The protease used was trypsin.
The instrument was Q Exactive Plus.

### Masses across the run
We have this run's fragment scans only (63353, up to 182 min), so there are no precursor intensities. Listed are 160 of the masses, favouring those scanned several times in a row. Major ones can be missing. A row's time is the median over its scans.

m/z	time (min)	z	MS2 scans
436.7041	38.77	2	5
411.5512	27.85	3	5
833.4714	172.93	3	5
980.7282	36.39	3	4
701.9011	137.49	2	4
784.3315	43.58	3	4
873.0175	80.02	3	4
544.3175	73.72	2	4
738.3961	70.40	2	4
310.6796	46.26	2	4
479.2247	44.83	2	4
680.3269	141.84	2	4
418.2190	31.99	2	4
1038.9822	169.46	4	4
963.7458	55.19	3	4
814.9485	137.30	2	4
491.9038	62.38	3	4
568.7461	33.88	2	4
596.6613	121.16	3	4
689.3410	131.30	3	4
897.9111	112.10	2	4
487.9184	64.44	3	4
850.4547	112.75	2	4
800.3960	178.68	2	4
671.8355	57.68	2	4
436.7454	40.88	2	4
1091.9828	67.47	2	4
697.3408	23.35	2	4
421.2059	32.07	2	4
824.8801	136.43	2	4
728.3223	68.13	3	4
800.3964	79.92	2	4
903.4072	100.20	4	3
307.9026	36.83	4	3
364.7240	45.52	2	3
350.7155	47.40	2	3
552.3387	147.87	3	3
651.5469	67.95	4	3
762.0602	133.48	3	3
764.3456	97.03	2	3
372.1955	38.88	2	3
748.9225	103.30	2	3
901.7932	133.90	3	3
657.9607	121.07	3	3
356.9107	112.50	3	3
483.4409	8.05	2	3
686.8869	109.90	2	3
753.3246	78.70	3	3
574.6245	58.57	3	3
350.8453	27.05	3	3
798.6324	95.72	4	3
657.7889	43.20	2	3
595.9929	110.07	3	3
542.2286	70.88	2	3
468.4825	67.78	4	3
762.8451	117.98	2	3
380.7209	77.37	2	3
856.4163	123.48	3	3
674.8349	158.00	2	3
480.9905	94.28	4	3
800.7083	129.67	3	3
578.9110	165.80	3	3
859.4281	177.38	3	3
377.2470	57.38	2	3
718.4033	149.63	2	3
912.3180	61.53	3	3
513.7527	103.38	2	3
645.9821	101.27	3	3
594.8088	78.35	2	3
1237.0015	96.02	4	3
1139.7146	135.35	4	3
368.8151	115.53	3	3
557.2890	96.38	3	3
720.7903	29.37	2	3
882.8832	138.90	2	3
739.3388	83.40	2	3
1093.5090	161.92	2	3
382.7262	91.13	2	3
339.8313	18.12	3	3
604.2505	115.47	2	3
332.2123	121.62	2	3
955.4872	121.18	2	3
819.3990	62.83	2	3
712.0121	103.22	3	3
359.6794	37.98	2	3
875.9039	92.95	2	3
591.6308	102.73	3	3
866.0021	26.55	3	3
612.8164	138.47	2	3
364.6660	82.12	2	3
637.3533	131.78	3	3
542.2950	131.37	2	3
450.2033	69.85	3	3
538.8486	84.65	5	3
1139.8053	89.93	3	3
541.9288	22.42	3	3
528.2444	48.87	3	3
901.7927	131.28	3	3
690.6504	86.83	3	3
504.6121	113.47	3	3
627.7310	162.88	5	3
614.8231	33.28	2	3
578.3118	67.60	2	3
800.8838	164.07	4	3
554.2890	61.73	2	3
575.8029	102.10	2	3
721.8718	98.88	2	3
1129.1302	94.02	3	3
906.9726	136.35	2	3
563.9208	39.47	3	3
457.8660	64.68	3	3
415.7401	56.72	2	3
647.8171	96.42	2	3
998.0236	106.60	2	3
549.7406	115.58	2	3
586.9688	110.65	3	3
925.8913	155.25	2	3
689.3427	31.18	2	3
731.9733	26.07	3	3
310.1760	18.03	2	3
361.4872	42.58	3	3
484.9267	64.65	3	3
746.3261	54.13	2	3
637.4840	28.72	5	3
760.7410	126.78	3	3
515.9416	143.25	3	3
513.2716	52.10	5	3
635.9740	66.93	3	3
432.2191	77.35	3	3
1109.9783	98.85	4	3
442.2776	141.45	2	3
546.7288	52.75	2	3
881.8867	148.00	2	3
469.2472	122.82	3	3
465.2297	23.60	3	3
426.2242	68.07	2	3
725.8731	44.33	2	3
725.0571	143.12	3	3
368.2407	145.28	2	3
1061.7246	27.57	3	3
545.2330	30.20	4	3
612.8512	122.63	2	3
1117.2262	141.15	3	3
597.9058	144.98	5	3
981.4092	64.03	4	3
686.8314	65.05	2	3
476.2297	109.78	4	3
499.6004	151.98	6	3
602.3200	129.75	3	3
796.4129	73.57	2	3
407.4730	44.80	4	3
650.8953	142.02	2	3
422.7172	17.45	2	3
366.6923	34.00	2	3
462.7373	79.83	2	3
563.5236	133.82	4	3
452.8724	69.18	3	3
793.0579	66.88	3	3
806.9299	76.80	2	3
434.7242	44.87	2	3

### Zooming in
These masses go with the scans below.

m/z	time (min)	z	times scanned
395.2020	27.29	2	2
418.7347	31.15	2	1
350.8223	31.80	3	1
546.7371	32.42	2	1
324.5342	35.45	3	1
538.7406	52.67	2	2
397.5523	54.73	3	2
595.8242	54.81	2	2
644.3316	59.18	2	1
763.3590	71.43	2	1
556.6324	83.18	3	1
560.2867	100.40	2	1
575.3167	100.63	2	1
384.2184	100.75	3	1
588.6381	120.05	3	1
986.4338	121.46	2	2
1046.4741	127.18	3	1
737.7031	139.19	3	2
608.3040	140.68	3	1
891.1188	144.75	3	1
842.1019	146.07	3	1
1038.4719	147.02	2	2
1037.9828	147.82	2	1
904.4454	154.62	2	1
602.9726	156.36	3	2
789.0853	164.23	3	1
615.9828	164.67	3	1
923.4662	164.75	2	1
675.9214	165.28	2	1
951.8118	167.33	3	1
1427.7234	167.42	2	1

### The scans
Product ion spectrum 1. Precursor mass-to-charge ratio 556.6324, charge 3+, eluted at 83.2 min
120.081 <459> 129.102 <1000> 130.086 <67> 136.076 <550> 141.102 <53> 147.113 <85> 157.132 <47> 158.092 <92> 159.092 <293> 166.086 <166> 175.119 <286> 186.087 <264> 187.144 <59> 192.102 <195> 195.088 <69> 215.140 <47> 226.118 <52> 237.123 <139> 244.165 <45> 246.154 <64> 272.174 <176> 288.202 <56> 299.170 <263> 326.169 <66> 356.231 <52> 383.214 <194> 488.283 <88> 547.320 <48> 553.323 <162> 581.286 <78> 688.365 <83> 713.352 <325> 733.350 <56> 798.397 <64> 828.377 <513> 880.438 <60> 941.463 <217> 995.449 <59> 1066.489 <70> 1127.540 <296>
Assignments:
158.092 y1-NH3
159.092 W immonium
175.119 y1
246.154 y2
299.170 internal-NAI
356.231 b3
383.214 y3
553.323 y5
713.352 y6
828.377 y7
941.463 y8
1127.540 y9
Putative peptide: IKNAIWIDC[Carbamidomethyl]GIHAR at M+1
Confidence: 0.98

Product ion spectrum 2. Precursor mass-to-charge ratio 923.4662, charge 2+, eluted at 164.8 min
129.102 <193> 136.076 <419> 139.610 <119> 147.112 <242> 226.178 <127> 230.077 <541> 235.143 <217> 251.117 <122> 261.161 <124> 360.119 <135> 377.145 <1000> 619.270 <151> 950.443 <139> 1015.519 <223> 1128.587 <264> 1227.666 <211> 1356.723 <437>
Assignments:
129.102 y1-H2O
147.112 y1
230.077 b2
261.161 internal-FL
360.119 b3-NH3
377.145 b3
619.270 b5
1015.519 y8
1227.666 y10
1356.723 y11
Putative peptide: NDFLEVLNHELDLFK
Confidence: 0.90

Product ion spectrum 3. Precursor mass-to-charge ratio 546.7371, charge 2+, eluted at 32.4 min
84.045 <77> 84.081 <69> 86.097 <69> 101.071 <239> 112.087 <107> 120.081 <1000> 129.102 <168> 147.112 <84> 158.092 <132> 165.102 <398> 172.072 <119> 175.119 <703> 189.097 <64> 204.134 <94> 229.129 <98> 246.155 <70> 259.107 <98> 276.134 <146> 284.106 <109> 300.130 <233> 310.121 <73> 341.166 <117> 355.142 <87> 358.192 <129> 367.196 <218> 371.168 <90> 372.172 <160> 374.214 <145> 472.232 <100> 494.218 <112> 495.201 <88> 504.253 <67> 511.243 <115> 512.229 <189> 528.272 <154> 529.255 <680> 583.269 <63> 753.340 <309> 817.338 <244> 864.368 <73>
Assignments:
84.045 Q-NH3 immonium
84.081 K-NH3 immonium
101.071 Q immonium
120.081 F immonium
129.102 y1-H2O
147.112 y1
204.134 y2
259.107 b2-NH3
276.134 b2
367.196 y3
583.269 y5
753.340 y7-CH4SO
817.338 y7
Putative peptide: FQSM[Oxidation]TDYGK
Confidence: 0.99

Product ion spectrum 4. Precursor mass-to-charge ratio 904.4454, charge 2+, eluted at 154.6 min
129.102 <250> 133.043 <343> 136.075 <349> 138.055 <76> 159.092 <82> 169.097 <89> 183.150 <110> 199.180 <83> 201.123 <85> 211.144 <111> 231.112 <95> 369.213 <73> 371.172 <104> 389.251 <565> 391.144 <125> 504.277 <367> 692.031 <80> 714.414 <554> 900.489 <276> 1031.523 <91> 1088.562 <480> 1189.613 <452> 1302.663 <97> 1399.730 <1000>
Assignments:
133.043 C(cam) immonium
159.092 W immonium
183.150 internal-PL-CO
211.144 internal-PL
231.112 b2-H2O
369.213 internal-PLTG
371.172 internal-C[Carbamidomethyl]PL
389.251 y3
391.144 b3-H2O
504.277 y4
714.414 y6
900.489 y7
1031.523 y8
1088.562 y9
1189.613 y10
1302.663 y11
1399.730 y12
Putative peptide: FTC[Carbamidomethyl]PLTGMWPIN[Deamidated]TLR
Confidence: 0.99

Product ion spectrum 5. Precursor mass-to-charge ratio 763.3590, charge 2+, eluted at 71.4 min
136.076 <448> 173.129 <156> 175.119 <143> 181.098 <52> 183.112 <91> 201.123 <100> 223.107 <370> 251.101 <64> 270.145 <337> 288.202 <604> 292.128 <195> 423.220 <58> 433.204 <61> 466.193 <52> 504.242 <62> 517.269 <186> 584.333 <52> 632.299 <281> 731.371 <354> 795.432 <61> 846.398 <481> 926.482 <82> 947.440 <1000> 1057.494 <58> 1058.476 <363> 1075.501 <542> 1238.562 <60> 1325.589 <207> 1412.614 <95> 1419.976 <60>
Assignments:
136.076 Y immonium
173.129 a2
175.119 y1
183.112 b2-H2O
201.123 b2
223.107 internal-SY-CO
251.101 internal-SY
270.145 b3-H2O
288.202 y2
292.128 internal-YQ
433.204 b4-H2O
466.193 internal-SSYQ
517.269 y4
632.299 y5
731.371 y6
846.398 y7
947.440 y8
1057.494 y9-H2O
1058.476 y9-NH3
1075.501 y9
1238.562 y10
1325.589 y11
1412.614 y12
Putative peptide: LSSYQTDVDNDLR
Confidence: 0.99

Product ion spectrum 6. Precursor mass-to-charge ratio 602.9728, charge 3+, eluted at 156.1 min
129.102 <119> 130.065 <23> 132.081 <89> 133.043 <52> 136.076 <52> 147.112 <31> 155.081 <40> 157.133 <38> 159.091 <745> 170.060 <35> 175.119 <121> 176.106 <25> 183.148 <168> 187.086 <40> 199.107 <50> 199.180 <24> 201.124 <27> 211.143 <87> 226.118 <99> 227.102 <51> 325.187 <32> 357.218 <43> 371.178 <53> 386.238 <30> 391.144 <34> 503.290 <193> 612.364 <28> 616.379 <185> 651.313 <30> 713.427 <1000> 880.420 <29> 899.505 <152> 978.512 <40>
Compared with scan 4, the neutral mass is about 0.98 Da lighter. Moved by the same mass: that scan's y4 to 503.290, y6 to 713.427, y7 to 899.505.
Assignments:
133.043 C(cam) immonium
159.091 W immonium
175.119 y1
183.148 internal-PL-CO
211.143 internal-PL
325.187 internal-PIN
357.218 y6++
391.144 b3-H2O
503.290 y4
616.379 y5
713.427 y6
899.505 y7
Putative peptide: FTC[Carbamidomethyl]PLTGMWPINTLR
Confidence: 0.90

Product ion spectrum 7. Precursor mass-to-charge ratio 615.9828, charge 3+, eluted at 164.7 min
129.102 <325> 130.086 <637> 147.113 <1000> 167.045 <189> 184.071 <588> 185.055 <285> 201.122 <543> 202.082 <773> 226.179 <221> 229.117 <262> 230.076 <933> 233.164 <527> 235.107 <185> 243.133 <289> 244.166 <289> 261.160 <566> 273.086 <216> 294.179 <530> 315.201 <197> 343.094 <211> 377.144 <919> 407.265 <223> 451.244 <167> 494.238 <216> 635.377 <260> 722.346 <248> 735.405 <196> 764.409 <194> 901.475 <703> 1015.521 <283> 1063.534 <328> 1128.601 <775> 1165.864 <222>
Same neutral mass as scan 2, in a different charge state and at about the same time. The peaks in common include that scan's b2, b3, y1 and y8.
Assignments:
129.102 y1-H2O
130.086 y1-NH3
147.113 y1
201.122 internal-EV-CO
202.082 a2
229.117 internal-EV
230.076 b2
233.164 internal-FL-CO
243.133 internal-LE
261.160 internal-FL
294.179 y2
377.144 b3
407.265 y3
451.244 y7++
494.238 internal-LNHE
635.377 y5
735.405 y12++
764.409 y6
901.475 y7
1015.521 y8
1128.601 y9
Putative peptide: NDFLEVLNHELDLFK
Confidence: 0.99

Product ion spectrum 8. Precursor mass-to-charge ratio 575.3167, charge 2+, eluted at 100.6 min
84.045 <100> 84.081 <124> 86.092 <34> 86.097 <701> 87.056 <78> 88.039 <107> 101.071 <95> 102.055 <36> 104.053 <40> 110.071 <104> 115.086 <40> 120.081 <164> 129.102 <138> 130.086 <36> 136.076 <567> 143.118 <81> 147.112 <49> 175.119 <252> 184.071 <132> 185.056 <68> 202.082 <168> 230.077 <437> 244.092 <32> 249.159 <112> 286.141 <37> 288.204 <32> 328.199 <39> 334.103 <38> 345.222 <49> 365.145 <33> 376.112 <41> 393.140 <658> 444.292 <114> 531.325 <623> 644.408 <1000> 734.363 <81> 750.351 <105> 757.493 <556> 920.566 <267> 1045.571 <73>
Assignments:
86.097 L/I immonium
87.056 a1
88.039 D immonium
136.076 Y immonium
175.119 y1
202.082 a2
230.077 b2
328.199 y3-NH3
345.222 y3
365.145 a3
376.112 b3-NH3
393.140 b3
444.292 y4
531.325 y5
644.408 y6
757.493 y7
Putative peptide: NDYIISVVAR
Confidence: 0.99

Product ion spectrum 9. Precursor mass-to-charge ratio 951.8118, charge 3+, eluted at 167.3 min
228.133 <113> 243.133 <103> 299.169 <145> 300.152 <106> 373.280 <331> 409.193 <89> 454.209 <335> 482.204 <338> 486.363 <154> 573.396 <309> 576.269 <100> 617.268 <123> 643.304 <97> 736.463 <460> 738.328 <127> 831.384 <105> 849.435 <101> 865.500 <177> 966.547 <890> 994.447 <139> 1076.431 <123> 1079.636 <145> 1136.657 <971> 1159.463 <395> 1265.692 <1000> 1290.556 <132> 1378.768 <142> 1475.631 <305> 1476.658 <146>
Assignments:
228.133 internal-IN
243.133 internal-IE
299.169 internal-INA
300.152 internal-IEG
373.280 y3
454.209 a5
482.204 b5
486.363 y4
573.396 y5
736.463 y6
865.500 y7
966.547 y8
1076.431 b10
1079.636 y9
1136.657 y10
1159.463 b11-H2O
1265.692 y11
1290.556 b12
1378.768 y12
1475.631 b14
Putative peptide: YGGGFYSTQDTINAIEGLTEYSLLLK
Confidence: 0.99

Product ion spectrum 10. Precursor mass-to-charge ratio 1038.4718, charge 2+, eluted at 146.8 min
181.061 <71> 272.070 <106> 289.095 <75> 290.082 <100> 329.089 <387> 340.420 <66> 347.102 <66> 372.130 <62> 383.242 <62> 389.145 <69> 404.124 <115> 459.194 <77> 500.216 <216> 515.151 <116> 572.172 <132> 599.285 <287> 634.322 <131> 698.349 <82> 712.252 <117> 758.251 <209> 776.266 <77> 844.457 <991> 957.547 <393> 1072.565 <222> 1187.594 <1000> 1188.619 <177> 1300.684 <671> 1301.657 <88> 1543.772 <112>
Assignments:
272.070 b2-H2O
289.095 internal-C[Carbamidomethyl]GA
290.082 b2
329.089 b3-H2O
347.102 b3
389.145 internal-C[Carbamidomethyl]EV
404.124 internal-C[Carbamidomethyl]GAD
500.216 internal-PLC[Carbamidomethyl]E
515.151 b5-H2O
572.172 b6-H2O
599.285 internal-PLC[Carbamidomethyl]EV
634.322 y5
698.349 internal-PLC[Carbamidomethyl]EVV
758.251 b7-H2O
776.266 b7
844.457 y7
957.547 y8
1072.565 y9
1187.594 y10
1300.684 y11
1543.772 y13
Putative peptide: EC[Carbamidomethyl]GADGWIN[Deamidated]DIPLC[Carbamidomethyl]EVVK
Confidence: 0.99

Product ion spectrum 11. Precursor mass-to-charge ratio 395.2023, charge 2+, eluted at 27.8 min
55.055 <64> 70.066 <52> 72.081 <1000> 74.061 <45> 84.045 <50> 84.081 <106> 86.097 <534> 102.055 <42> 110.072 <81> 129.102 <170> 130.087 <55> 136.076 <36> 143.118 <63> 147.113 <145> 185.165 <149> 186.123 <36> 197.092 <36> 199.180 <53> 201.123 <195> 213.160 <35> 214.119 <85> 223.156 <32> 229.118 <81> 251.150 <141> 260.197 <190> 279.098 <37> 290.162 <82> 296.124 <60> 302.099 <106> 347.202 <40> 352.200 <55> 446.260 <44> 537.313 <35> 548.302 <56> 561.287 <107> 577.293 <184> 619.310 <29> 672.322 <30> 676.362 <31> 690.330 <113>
Assignments:
72.081 V immonium
84.045 E-H2O immonium
84.081 K-NH3 immonium
86.097 L/I immonium
102.055 E immonium
129.102 y1-H2O
130.087 y1-NH3
147.113 y1
201.123 a2
229.118 b2
260.197 y2
302.099 internal-DAD
446.260 y4
561.287 y5
672.322 y6-H2O
690.330 y6
Putative peptide: VEDADLK
Confidence: 0.99

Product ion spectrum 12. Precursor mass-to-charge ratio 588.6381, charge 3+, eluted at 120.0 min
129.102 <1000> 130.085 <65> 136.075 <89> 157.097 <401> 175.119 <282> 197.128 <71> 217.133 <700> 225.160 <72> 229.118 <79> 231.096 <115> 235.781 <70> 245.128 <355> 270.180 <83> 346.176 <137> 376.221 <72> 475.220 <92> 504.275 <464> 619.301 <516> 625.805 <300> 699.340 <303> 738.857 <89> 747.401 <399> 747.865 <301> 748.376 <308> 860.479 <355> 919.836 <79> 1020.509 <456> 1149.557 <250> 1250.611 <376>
Assignments:
129.102 a2
157.097 b2
175.119 y1
217.133 internal-PF-CO
229.118 internal-VE
231.096 internal-TE
245.128 internal-PF
270.180 b3
346.176 internal-PFT
475.220 internal-PFTE
504.275 y4
619.301 y5
625.805 y10++
699.340 y11++
738.857 y12-H2O++
747.401 y6
747.865 y12++
860.479 y7
1020.509 y8
1149.557 y9
1250.611 y10
Putative peptide: GVLPFTEC[Carbamidomethyl]LKDTVER
Confidence: 0.99

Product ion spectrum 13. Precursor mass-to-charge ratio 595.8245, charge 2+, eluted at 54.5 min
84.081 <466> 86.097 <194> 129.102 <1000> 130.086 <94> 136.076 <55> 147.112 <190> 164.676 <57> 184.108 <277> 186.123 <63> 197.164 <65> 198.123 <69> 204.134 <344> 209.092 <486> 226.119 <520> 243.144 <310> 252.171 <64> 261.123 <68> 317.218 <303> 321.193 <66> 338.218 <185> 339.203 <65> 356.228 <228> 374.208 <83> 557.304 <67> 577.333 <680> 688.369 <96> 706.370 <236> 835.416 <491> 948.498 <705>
Assignments:
84.081 K-NH3 immonium
86.097 L/I immonium
129.102 y1-H2O
130.086 y1-NH3
136.076 Y immonium
147.112 y1
186.123 y2-H2O
204.134 y2
226.119 b2-NH3
243.144 b2
261.123 internal-PY
317.218 y3
338.218 b3-H2O
339.203 b3-NH3
356.228 b3
374.208 internal-PYL
577.333 y5
688.369 y6-H2O
706.370 y6
835.416 y7
948.498 y8
Putative peptide: NKLEEPYLGK
Confidence: 0.99

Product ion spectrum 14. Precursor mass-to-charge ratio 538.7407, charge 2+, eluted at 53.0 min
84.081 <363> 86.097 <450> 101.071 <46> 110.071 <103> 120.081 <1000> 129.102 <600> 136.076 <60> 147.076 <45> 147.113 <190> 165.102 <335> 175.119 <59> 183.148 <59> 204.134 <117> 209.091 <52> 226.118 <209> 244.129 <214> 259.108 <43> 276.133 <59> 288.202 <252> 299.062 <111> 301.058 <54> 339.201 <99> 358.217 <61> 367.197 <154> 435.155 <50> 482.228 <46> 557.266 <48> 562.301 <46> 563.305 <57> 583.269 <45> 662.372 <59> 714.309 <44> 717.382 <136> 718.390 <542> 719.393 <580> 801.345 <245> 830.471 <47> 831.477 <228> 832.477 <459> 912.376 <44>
Relative to scan 3, this peptide measures about 15.99 Da lighter. The peaks in common include that scan's b2, y1, y2, y3 and y5. Shifted by that mass: scan 3's y7 to 801.345.
Assignments:
84.081 K-NH3 immonium
101.071 Q immonium
120.081 F immonium
129.102 y1-H2O
136.076 Y immonium
147.113 y1
204.134 y2
259.108 b2-NH3
276.133 b2
367.197 y3
435.155 internal-SMTD
482.228 y4
583.269 y5
714.309 y6
801.345 y7
912.376 y8-NH3
Putative peptide: FQSMTDYGK
Confidence: 0.99

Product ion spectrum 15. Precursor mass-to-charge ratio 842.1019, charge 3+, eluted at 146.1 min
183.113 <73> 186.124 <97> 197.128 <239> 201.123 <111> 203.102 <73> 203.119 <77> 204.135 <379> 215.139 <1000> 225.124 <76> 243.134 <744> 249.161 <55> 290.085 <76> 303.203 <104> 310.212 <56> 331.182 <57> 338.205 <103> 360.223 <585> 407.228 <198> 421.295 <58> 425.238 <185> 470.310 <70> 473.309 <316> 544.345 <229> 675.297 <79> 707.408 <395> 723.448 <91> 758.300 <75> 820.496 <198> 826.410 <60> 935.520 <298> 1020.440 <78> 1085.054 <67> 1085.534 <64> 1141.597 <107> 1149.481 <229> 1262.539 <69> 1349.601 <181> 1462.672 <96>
Assignments:
183.113 internal-LS-H2O
186.124 y2-H2O
201.123 internal-LS
204.135 y2
215.139 a2
225.124 b2-H2O
243.134 b2
303.203 y3
338.205 b3-H2O
360.223 y4
425.238 b4-H2O
473.309 y5
544.345 y6
707.408 y7
820.496 y8
935.520 y9
1085.054 y19++
1141.597 y20++
Putative peptide: ELLSIEQNRDDYLDIYAIGVGK
Confidence: 0.90

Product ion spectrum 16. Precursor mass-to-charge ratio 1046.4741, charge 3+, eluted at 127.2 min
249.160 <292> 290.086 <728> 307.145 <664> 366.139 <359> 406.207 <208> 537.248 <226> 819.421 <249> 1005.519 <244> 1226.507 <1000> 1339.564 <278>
Assignments:
249.160 a2
307.145 y2
406.207 y3
537.248 y4
819.421 b7
1005.519 b9
1226.507 y10
1339.564 y11
Putative peptide: YLDGEKLSVLC[Carbamidomethyl]QDNYLTQDSEEMVC[Carbamidomethyl]K
Confidence: 0.90

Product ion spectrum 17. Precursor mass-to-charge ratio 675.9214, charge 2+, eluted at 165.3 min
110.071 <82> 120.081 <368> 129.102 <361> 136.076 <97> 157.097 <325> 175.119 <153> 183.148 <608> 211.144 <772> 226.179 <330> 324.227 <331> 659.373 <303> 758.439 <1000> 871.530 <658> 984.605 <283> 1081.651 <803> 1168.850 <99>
Assignments:
129.102 a2
157.097 b2
175.119 y1
183.148 internal-LP-CO
211.144 internal-LP
324.227 internal-LPL
659.373 y5
758.439 y6
871.530 y7
984.605 y8
1081.651 y9
Putative peptide: GVLPLIVEELIR
Confidence: 0.99

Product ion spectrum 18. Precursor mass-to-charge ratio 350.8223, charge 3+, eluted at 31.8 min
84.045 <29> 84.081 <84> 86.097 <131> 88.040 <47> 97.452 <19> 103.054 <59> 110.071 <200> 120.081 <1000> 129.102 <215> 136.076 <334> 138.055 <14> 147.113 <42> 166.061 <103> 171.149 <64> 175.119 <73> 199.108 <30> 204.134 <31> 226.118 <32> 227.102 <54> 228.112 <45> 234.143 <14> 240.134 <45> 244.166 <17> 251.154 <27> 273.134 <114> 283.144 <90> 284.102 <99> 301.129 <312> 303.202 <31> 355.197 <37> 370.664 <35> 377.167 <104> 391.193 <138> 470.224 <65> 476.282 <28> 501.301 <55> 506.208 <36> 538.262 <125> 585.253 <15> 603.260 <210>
Assignments:
84.045 E-H2O immonium
84.081 K-NH3 immonium
88.040 D immonium
110.071 H immonium
120.081 F immonium
136.076 Y immonium
199.108 internal-PE-CO
227.102 internal-PE
273.134 b4++
283.144 a2
301.129 internal-YH
355.197 internal-PEK
370.664 y6++
377.167 y3
470.224 internal-PEKD
506.208 y4
585.253 y5-H2O
603.260 y5
Putative peptide: FYHPEKDD
Confidence: 0.98

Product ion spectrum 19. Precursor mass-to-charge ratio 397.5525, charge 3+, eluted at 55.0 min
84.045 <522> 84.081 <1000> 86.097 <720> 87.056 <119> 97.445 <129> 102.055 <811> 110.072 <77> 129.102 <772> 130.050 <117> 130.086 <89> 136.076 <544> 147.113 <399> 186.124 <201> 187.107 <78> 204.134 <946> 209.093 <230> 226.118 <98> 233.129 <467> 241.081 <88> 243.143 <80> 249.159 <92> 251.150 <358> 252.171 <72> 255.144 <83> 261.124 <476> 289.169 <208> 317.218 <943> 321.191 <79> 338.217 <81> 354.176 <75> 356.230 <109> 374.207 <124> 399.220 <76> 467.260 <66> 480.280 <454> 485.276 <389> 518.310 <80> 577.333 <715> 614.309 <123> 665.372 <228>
Same neutral mass as scan 13, at another charge and at about the same time. Recurring here: that scan's b2, b3, y1, y2, y3 and y5.
Assignments:
84.045 E-H2O immonium
84.081 K-NH3 immonium
86.097 L/I immonium
87.056 a1
102.055 E immonium
129.102 y1-H2O
130.086 y1-NH3
136.076 Y immonium
147.113 y1
186.124 y2-H2O
187.107 y2-NH3
204.134 y2
226.118 b2-NH3
233.129 internal-PY-CO
243.143 b2
261.124 internal-PY
289.169 y5++
317.218 y3
338.217 b3-H2O
356.230 b3
374.207 internal-PYL
467.260 b4-H2O
480.280 y4
485.276 b4
577.333 y5
614.309 b5
Putative peptide: NKLEEPYLGK
Confidence: 0.99

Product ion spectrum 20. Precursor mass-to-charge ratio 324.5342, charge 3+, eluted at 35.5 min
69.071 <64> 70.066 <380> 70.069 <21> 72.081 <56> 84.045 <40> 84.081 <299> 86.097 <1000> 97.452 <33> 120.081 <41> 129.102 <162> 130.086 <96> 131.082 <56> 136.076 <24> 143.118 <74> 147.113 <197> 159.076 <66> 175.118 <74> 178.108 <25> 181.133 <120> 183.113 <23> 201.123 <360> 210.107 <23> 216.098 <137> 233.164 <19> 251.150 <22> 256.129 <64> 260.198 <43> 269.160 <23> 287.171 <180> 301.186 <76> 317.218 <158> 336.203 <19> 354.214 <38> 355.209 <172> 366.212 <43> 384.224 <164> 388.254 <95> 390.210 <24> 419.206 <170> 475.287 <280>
Assignments:
70.066 P immonium
84.081 K-NH3 immonium
86.097 L/I immonium
129.102 y1-H2O
130.086 y1-NH3
131.082 internal-SA-CO
147.113 y1
159.076 internal-SA
183.113 internal-IS-H2O
201.123 internal-IS
216.098 internal-SAG
256.129 internal-SAP
260.198 y2
269.160 b3-H2O
287.171 b3
317.218 y3
366.212 b4-H2O
384.224 b4
388.254 y4
475.287 y5
Putative peptide: KSAPISAGIK
Confidence: 0.99

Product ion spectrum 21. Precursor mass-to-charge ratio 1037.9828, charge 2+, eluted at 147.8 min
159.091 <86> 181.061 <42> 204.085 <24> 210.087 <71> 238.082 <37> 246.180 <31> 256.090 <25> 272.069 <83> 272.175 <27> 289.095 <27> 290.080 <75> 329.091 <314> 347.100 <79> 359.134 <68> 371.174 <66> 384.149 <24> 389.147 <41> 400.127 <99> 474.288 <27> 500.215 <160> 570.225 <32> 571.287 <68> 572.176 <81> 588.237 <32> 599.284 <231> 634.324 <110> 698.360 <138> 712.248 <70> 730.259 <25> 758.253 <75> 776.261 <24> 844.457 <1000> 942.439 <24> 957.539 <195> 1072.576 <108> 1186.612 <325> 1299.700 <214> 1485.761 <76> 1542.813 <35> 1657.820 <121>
Against scan 10, the neutral mass is about 0.98 Da lighter. Recurring here: that scan's b2, b3, b7, y5, y7, y8 and y9. Shifted by that mass: that scan's y10 to 1186.612, y11 to 1299.700, y13 to 1542.813.
Assignments:
159.091 W immonium
246.180 y2
272.069 b2-H2O
289.095 internal-C[Carbamidomethyl]GA
290.080 b2
329.091 b3-H2O
347.100 b3
359.134 internal-DGW
371.174 internal-PLC[Carbamidomethyl]
389.147 internal-C[Carbamidomethyl]EV
400.127 b4-H2O
474.288 y4
500.215 internal-PLC[Carbamidomethyl]E
572.176 b6-H2O
599.284 internal-PLC[Carbamidomethyl]EV
634.324 y5
758.253 b7-H2O
776.261 b7
844.457 y7
957.539 y8
1072.576 y9
1186.612 y10
1299.700 y11
1485.761 y12
1542.813 y13
1657.820 y14
Putative peptide: EC[Carbamidomethyl]GADGWINDIPLC[Carbamidomethyl]EVVK
Confidence: 0.99

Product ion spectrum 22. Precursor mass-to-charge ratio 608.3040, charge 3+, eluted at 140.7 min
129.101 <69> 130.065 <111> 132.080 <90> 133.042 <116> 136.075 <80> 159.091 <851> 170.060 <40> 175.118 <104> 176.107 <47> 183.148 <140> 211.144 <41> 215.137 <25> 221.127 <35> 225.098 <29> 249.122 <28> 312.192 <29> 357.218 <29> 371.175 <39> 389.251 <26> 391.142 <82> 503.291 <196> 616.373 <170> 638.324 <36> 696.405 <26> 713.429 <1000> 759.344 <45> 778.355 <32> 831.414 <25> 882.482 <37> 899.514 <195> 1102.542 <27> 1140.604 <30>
Relative to scan 6, this peptide measures about 15.99 Da heavier. Recurring here: scan 6's y1, y4, y5, y6, y6++ and y7.
Assignments:
133.042 C(cam) immonium
159.091 W immonium
175.118 y1
183.148 internal-PL-CO
211.144 internal-PL
215.137 internal-LT
221.127 a2
249.122 b2
312.192 internal-PLT
357.218 y6++
371.175 internal-C[Carbamidomethyl]PL
389.251 y3
391.142 b3-H2O
503.291 y4
616.373 y5
696.405 y6-NH3
713.429 y6
759.344 b7-H2O
882.482 y7-NH3
899.514 y7
Putative peptide: FTC[Carbamidomethyl]PLTGM[Oxidation]WPINTLR
Confidence: 0.99

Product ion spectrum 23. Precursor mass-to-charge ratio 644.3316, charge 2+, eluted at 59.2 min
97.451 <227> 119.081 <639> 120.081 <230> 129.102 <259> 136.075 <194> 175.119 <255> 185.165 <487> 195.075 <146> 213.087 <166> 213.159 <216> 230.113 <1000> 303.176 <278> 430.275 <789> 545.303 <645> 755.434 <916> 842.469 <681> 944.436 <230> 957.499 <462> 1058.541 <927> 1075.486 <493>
Assignments:
175.119 y1
213.087 b2-NH3
230.113 b2
430.275 y4
545.303 y5
755.434 y7
842.469 y8
957.499 y9
1058.541 y10
Putative peptide: TQTDSPLN[Deamidated]GVVR
Confidence: 0.99

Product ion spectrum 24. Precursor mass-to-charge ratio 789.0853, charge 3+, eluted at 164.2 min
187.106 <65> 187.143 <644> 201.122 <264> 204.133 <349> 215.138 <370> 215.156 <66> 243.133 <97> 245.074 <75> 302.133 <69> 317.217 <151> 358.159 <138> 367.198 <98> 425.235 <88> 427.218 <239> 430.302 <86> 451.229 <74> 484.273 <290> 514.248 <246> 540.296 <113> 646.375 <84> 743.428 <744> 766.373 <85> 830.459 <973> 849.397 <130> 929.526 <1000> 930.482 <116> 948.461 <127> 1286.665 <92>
Assignments:
187.106 y2-NH3
187.143 a2
204.133 y2
215.138 b2
243.133 internal-LE
245.074 internal-ED
302.133 internal-DSV
317.217 y3
358.159 internal-LED
427.218 internal-PSEI
430.302 y4
484.273 b5-H2O
646.375 y6
743.428 y7
830.459 y8
849.397 b8-H2O
929.526 y9
948.461 b9-H2O
Putative peptide: TLTSVYDSVLEDIVSPSEIIGK
Confidence: 0.90

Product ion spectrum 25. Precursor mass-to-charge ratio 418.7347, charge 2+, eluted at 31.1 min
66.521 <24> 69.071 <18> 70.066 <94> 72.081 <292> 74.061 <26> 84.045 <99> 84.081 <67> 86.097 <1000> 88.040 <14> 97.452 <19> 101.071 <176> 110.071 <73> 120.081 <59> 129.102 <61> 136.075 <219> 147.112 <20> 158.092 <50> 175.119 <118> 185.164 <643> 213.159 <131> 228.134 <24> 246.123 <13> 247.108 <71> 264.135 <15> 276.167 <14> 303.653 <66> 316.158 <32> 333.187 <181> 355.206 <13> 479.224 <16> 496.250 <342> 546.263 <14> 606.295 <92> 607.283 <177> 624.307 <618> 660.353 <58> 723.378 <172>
Assignments:
72.081 V immonium
74.061 T immonium
84.045 Q-NH3 immonium
86.097 L/I immonium
101.071 Q immonium
136.075 Y immonium
158.092 y1-NH3
175.119 y1
185.164 a2
213.159 b2
228.134 internal-VQ
276.167 y2
303.653 y5-H2O++
316.158 y3-NH3
333.187 y3
479.224 y4-NH3
496.250 y4
606.295 y5-H2O
607.283 y5-NH3
624.307 y5
723.378 y6
Putative peptide: IVQYGTR
Confidence: 0.99

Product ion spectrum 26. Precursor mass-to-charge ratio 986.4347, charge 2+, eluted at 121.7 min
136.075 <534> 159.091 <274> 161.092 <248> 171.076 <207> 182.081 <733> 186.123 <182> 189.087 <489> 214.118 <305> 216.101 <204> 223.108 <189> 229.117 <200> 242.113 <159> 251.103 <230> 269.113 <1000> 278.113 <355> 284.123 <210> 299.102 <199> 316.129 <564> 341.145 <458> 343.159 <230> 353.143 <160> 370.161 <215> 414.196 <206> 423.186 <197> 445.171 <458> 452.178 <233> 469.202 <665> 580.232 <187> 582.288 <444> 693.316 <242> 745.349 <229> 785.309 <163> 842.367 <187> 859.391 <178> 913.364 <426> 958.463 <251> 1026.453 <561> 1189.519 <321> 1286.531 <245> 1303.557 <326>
Assignments:
136.075 Y immonium
159.091 W immonium
161.092 internal-TS-CO
171.076 internal-TS-H2O
182.081 y1
186.123 internal-NV-CO
189.087 internal-TS
214.118 internal-NV
229.117 internal-VE
251.103 y2-H2O
269.113 y2
278.113 internal-YN
316.129 b2
341.145 internal-PDQ
343.159 internal-NVE
370.161 y3
414.196 internal-NVEA
423.186 y4-H2O
445.171 b3
469.202 internal-PDQQ
582.288 internal-PDQQL
745.349 internal-PDQQLY
785.309 b6
913.364 b7
1026.453 b8
1189.519 b9
1286.531 b10-NH3
1303.557 b10
Putative peptide: WEEPDQQLYNVEATSY
Confidence: 0.99

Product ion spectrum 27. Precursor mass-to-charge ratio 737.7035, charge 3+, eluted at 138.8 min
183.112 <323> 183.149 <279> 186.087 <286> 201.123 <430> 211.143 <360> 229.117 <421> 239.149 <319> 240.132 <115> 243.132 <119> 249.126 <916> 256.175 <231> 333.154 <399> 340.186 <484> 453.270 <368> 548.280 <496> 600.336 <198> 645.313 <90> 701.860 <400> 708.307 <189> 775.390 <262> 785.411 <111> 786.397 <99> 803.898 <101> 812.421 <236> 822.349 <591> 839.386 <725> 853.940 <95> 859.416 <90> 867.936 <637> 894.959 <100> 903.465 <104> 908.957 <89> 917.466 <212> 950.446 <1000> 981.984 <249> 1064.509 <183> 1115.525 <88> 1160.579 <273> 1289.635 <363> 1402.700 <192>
Assignments:
183.149 internal-PL-CO
186.087 internal-GQ
201.123 internal-VE-CO
211.143 internal-PL
229.117 internal-VE
239.149 b2-NH3
243.132 internal-LE
249.126 y2
256.175 b2
333.154 internal-FGQ
340.186 internal-PLE
453.270 internal-PLEL
548.280 b4
600.336 internal-PLELF
645.313 b10++
701.860 b11++
708.307 b5
775.390 b12++
803.898 b13++
822.349 b6
859.416 b14-NH3++
867.936 b14++
908.957 b15-NH3++
917.466 b15++
950.446 b7
981.984 b16++
1160.579 b9
1289.635 b10
1402.700 b11
Putative peptide: VRYEC[Carbamidomethyl]NKPLELFGQVEVM
Confidence: 0.99

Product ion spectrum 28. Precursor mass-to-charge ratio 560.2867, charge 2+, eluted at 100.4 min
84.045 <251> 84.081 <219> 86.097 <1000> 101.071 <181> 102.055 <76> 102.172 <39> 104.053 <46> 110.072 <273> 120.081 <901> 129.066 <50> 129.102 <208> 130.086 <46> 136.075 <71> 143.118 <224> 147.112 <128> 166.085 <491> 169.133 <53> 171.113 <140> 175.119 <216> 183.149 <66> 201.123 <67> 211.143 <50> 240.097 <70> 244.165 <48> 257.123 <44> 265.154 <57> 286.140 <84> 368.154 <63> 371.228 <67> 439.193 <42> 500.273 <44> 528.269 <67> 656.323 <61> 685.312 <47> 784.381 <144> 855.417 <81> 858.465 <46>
Assignments:
84.045 E-H2O immonium
86.097 L/I immonium
101.071 Q immonium
102.055 E immonium
120.081 F immonium
143.118 a2
166.085 y1
171.113 b2
257.123 internal-QQ
265.154 y2
286.140 b3
500.273 a5
528.269 b5
656.323 b6
784.381 b7
855.417 b8
Putative peptide: VADIEQQAVF
Confidence: 0.99

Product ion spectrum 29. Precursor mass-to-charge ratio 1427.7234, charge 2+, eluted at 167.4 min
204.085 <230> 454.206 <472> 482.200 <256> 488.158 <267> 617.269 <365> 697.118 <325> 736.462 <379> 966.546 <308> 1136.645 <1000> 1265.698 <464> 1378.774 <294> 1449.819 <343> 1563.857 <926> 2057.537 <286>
Assignments:
454.206 a5
482.200 b5
736.462 y6
966.546 y8
1136.645 y10
1265.698 y11
1378.774 y12
1449.819 y13
1563.857 y14
Putative peptide: YGGGFYSTQDTINAIEGLTEYSLLLK at M+1
Confidence: 0.90

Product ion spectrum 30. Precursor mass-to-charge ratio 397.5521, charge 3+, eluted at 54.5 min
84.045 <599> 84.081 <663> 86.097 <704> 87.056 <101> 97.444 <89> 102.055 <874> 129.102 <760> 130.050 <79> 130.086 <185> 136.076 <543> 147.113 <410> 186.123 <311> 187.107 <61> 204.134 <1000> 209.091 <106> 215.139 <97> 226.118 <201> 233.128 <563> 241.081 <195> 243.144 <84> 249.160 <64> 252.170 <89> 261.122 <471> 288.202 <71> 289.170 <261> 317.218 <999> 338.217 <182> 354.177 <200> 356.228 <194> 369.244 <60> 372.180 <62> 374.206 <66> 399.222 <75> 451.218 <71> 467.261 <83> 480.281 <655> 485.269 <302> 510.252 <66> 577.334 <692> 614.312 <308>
The same neutral mass as scan 13, at another charge and at about the same time. Recurring here: scan 13's b2, b3, y1, y2, y3 and y5.
Assignments:
84.045 E-H2O immonium
84.081 K-NH3 immonium
86.097 L/I immonium
87.056 a1
102.055 E immonium
129.102 y1-H2O
130.086 y1-NH3
136.076 Y immonium
147.113 y1
186.123 y2-H2O
187.107 y2-NH3
204.134 y2
226.118 b2-NH3
233.128 internal-PY-CO
243.144 b2
261.122 internal-PY
289.170 y5++
317.218 y3
338.217 b3-H2O
356.228 b3
374.206 internal-PYL
467.261 b4-H2O
480.281 y4
485.269 b4
577.334 y5
614.312 b5
Putative peptide: NKLEEPYLGK
Confidence: 0.99

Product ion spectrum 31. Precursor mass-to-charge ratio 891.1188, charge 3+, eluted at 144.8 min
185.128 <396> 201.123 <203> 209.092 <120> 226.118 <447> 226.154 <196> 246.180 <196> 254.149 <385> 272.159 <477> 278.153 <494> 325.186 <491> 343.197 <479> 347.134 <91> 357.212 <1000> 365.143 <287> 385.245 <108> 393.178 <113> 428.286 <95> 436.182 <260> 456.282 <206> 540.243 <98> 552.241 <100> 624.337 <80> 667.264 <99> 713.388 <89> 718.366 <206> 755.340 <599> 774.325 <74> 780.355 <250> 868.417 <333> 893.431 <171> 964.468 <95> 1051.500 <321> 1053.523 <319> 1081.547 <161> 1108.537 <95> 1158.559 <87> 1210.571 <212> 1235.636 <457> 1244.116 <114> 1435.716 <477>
Assignments: no assignments
Putative peptide: no peptide assigned

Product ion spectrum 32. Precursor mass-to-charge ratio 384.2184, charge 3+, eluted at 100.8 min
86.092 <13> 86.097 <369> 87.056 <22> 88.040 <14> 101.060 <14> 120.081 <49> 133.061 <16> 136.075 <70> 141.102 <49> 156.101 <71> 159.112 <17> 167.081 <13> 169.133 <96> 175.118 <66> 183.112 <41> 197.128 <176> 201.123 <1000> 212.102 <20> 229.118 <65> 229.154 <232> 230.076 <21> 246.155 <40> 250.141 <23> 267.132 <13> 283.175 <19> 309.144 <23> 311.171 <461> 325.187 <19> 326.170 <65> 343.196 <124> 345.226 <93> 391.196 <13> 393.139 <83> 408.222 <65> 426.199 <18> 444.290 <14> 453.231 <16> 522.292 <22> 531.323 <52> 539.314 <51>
Assignments:
86.097 L/I immonium
87.056 a1
88.040 D immonium
136.075 Y immonium
175.118 y1
230.076 b2
246.155 y2
345.226 y3
393.139 b3
444.290 y4
531.323 y5
Putative peptide: NDYIISVVAR at M+1
Confidence: 0.75

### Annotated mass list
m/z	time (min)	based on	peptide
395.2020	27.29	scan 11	VEDADLK
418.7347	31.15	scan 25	IVQYGTR
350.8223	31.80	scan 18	FYHPEKDD
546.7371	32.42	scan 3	FQSM[Oxidation]TDYGK
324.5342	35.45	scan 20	KSAPISAGIK
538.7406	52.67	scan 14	FQSMTDYGK
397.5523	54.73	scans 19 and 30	NKLEEPYLGK
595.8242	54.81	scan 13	NKLEEPYLGK
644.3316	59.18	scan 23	TQTDSPLN[Deamidated]GVVR
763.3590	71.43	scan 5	LSSYQTDVDNDLR
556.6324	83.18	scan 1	IKNAIWIDC[Carbamidomethyl]GIHAR at M+1
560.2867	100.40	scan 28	VADIEQQAVF
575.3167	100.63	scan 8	NDYIISVVAR
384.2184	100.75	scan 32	NDYIISVVAR at M+1 (uncertain)
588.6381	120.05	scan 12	GVLPFTEC[Carbamidomethyl]LKDTVER
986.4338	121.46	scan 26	WEEPDQQLYNVEATSY
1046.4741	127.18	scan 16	YLDGEKLSVLC[Carbamidomethyl]QDNYLTQDSEEMVC[Carbamidomethyl]K
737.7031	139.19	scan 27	VRYEC[Carbamidomethyl]NKPLELFGQVEVM
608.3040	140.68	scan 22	FTC[Carbamidomethyl]PLTGM[Oxidation]WPINTLR
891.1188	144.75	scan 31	unassigned
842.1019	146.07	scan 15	ELLSIEQNRDDYLDIYAIGVGK
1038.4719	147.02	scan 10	EC[Carbamidomethyl]GADGWIN[Deamidated]DIPLC[Carbamidomethyl]EVVK
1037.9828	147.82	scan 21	EC[Carbamidomethyl]GADGWINDIPLC[Carbamidomethyl]EVVK
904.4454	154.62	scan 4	FTC[Carbamidomethyl]PLTGMWPIN[Deamidated]TLR
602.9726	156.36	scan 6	FTC[Carbamidomethyl]PLTGMWPINTLR
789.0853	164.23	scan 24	TLTSVYDSVLEDIVSPSEIIGK
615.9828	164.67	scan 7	NDFLEVLNHELDLFK
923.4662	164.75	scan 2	NDFLEVLNHELDLFK
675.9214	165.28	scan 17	GVLPLIVEELIR
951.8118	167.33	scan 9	YGGGFYSTQDTINAIEGLTEYSLLLK
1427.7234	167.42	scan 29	YGGGFYSTQDTINAIEGLTEYSLLLK at M+1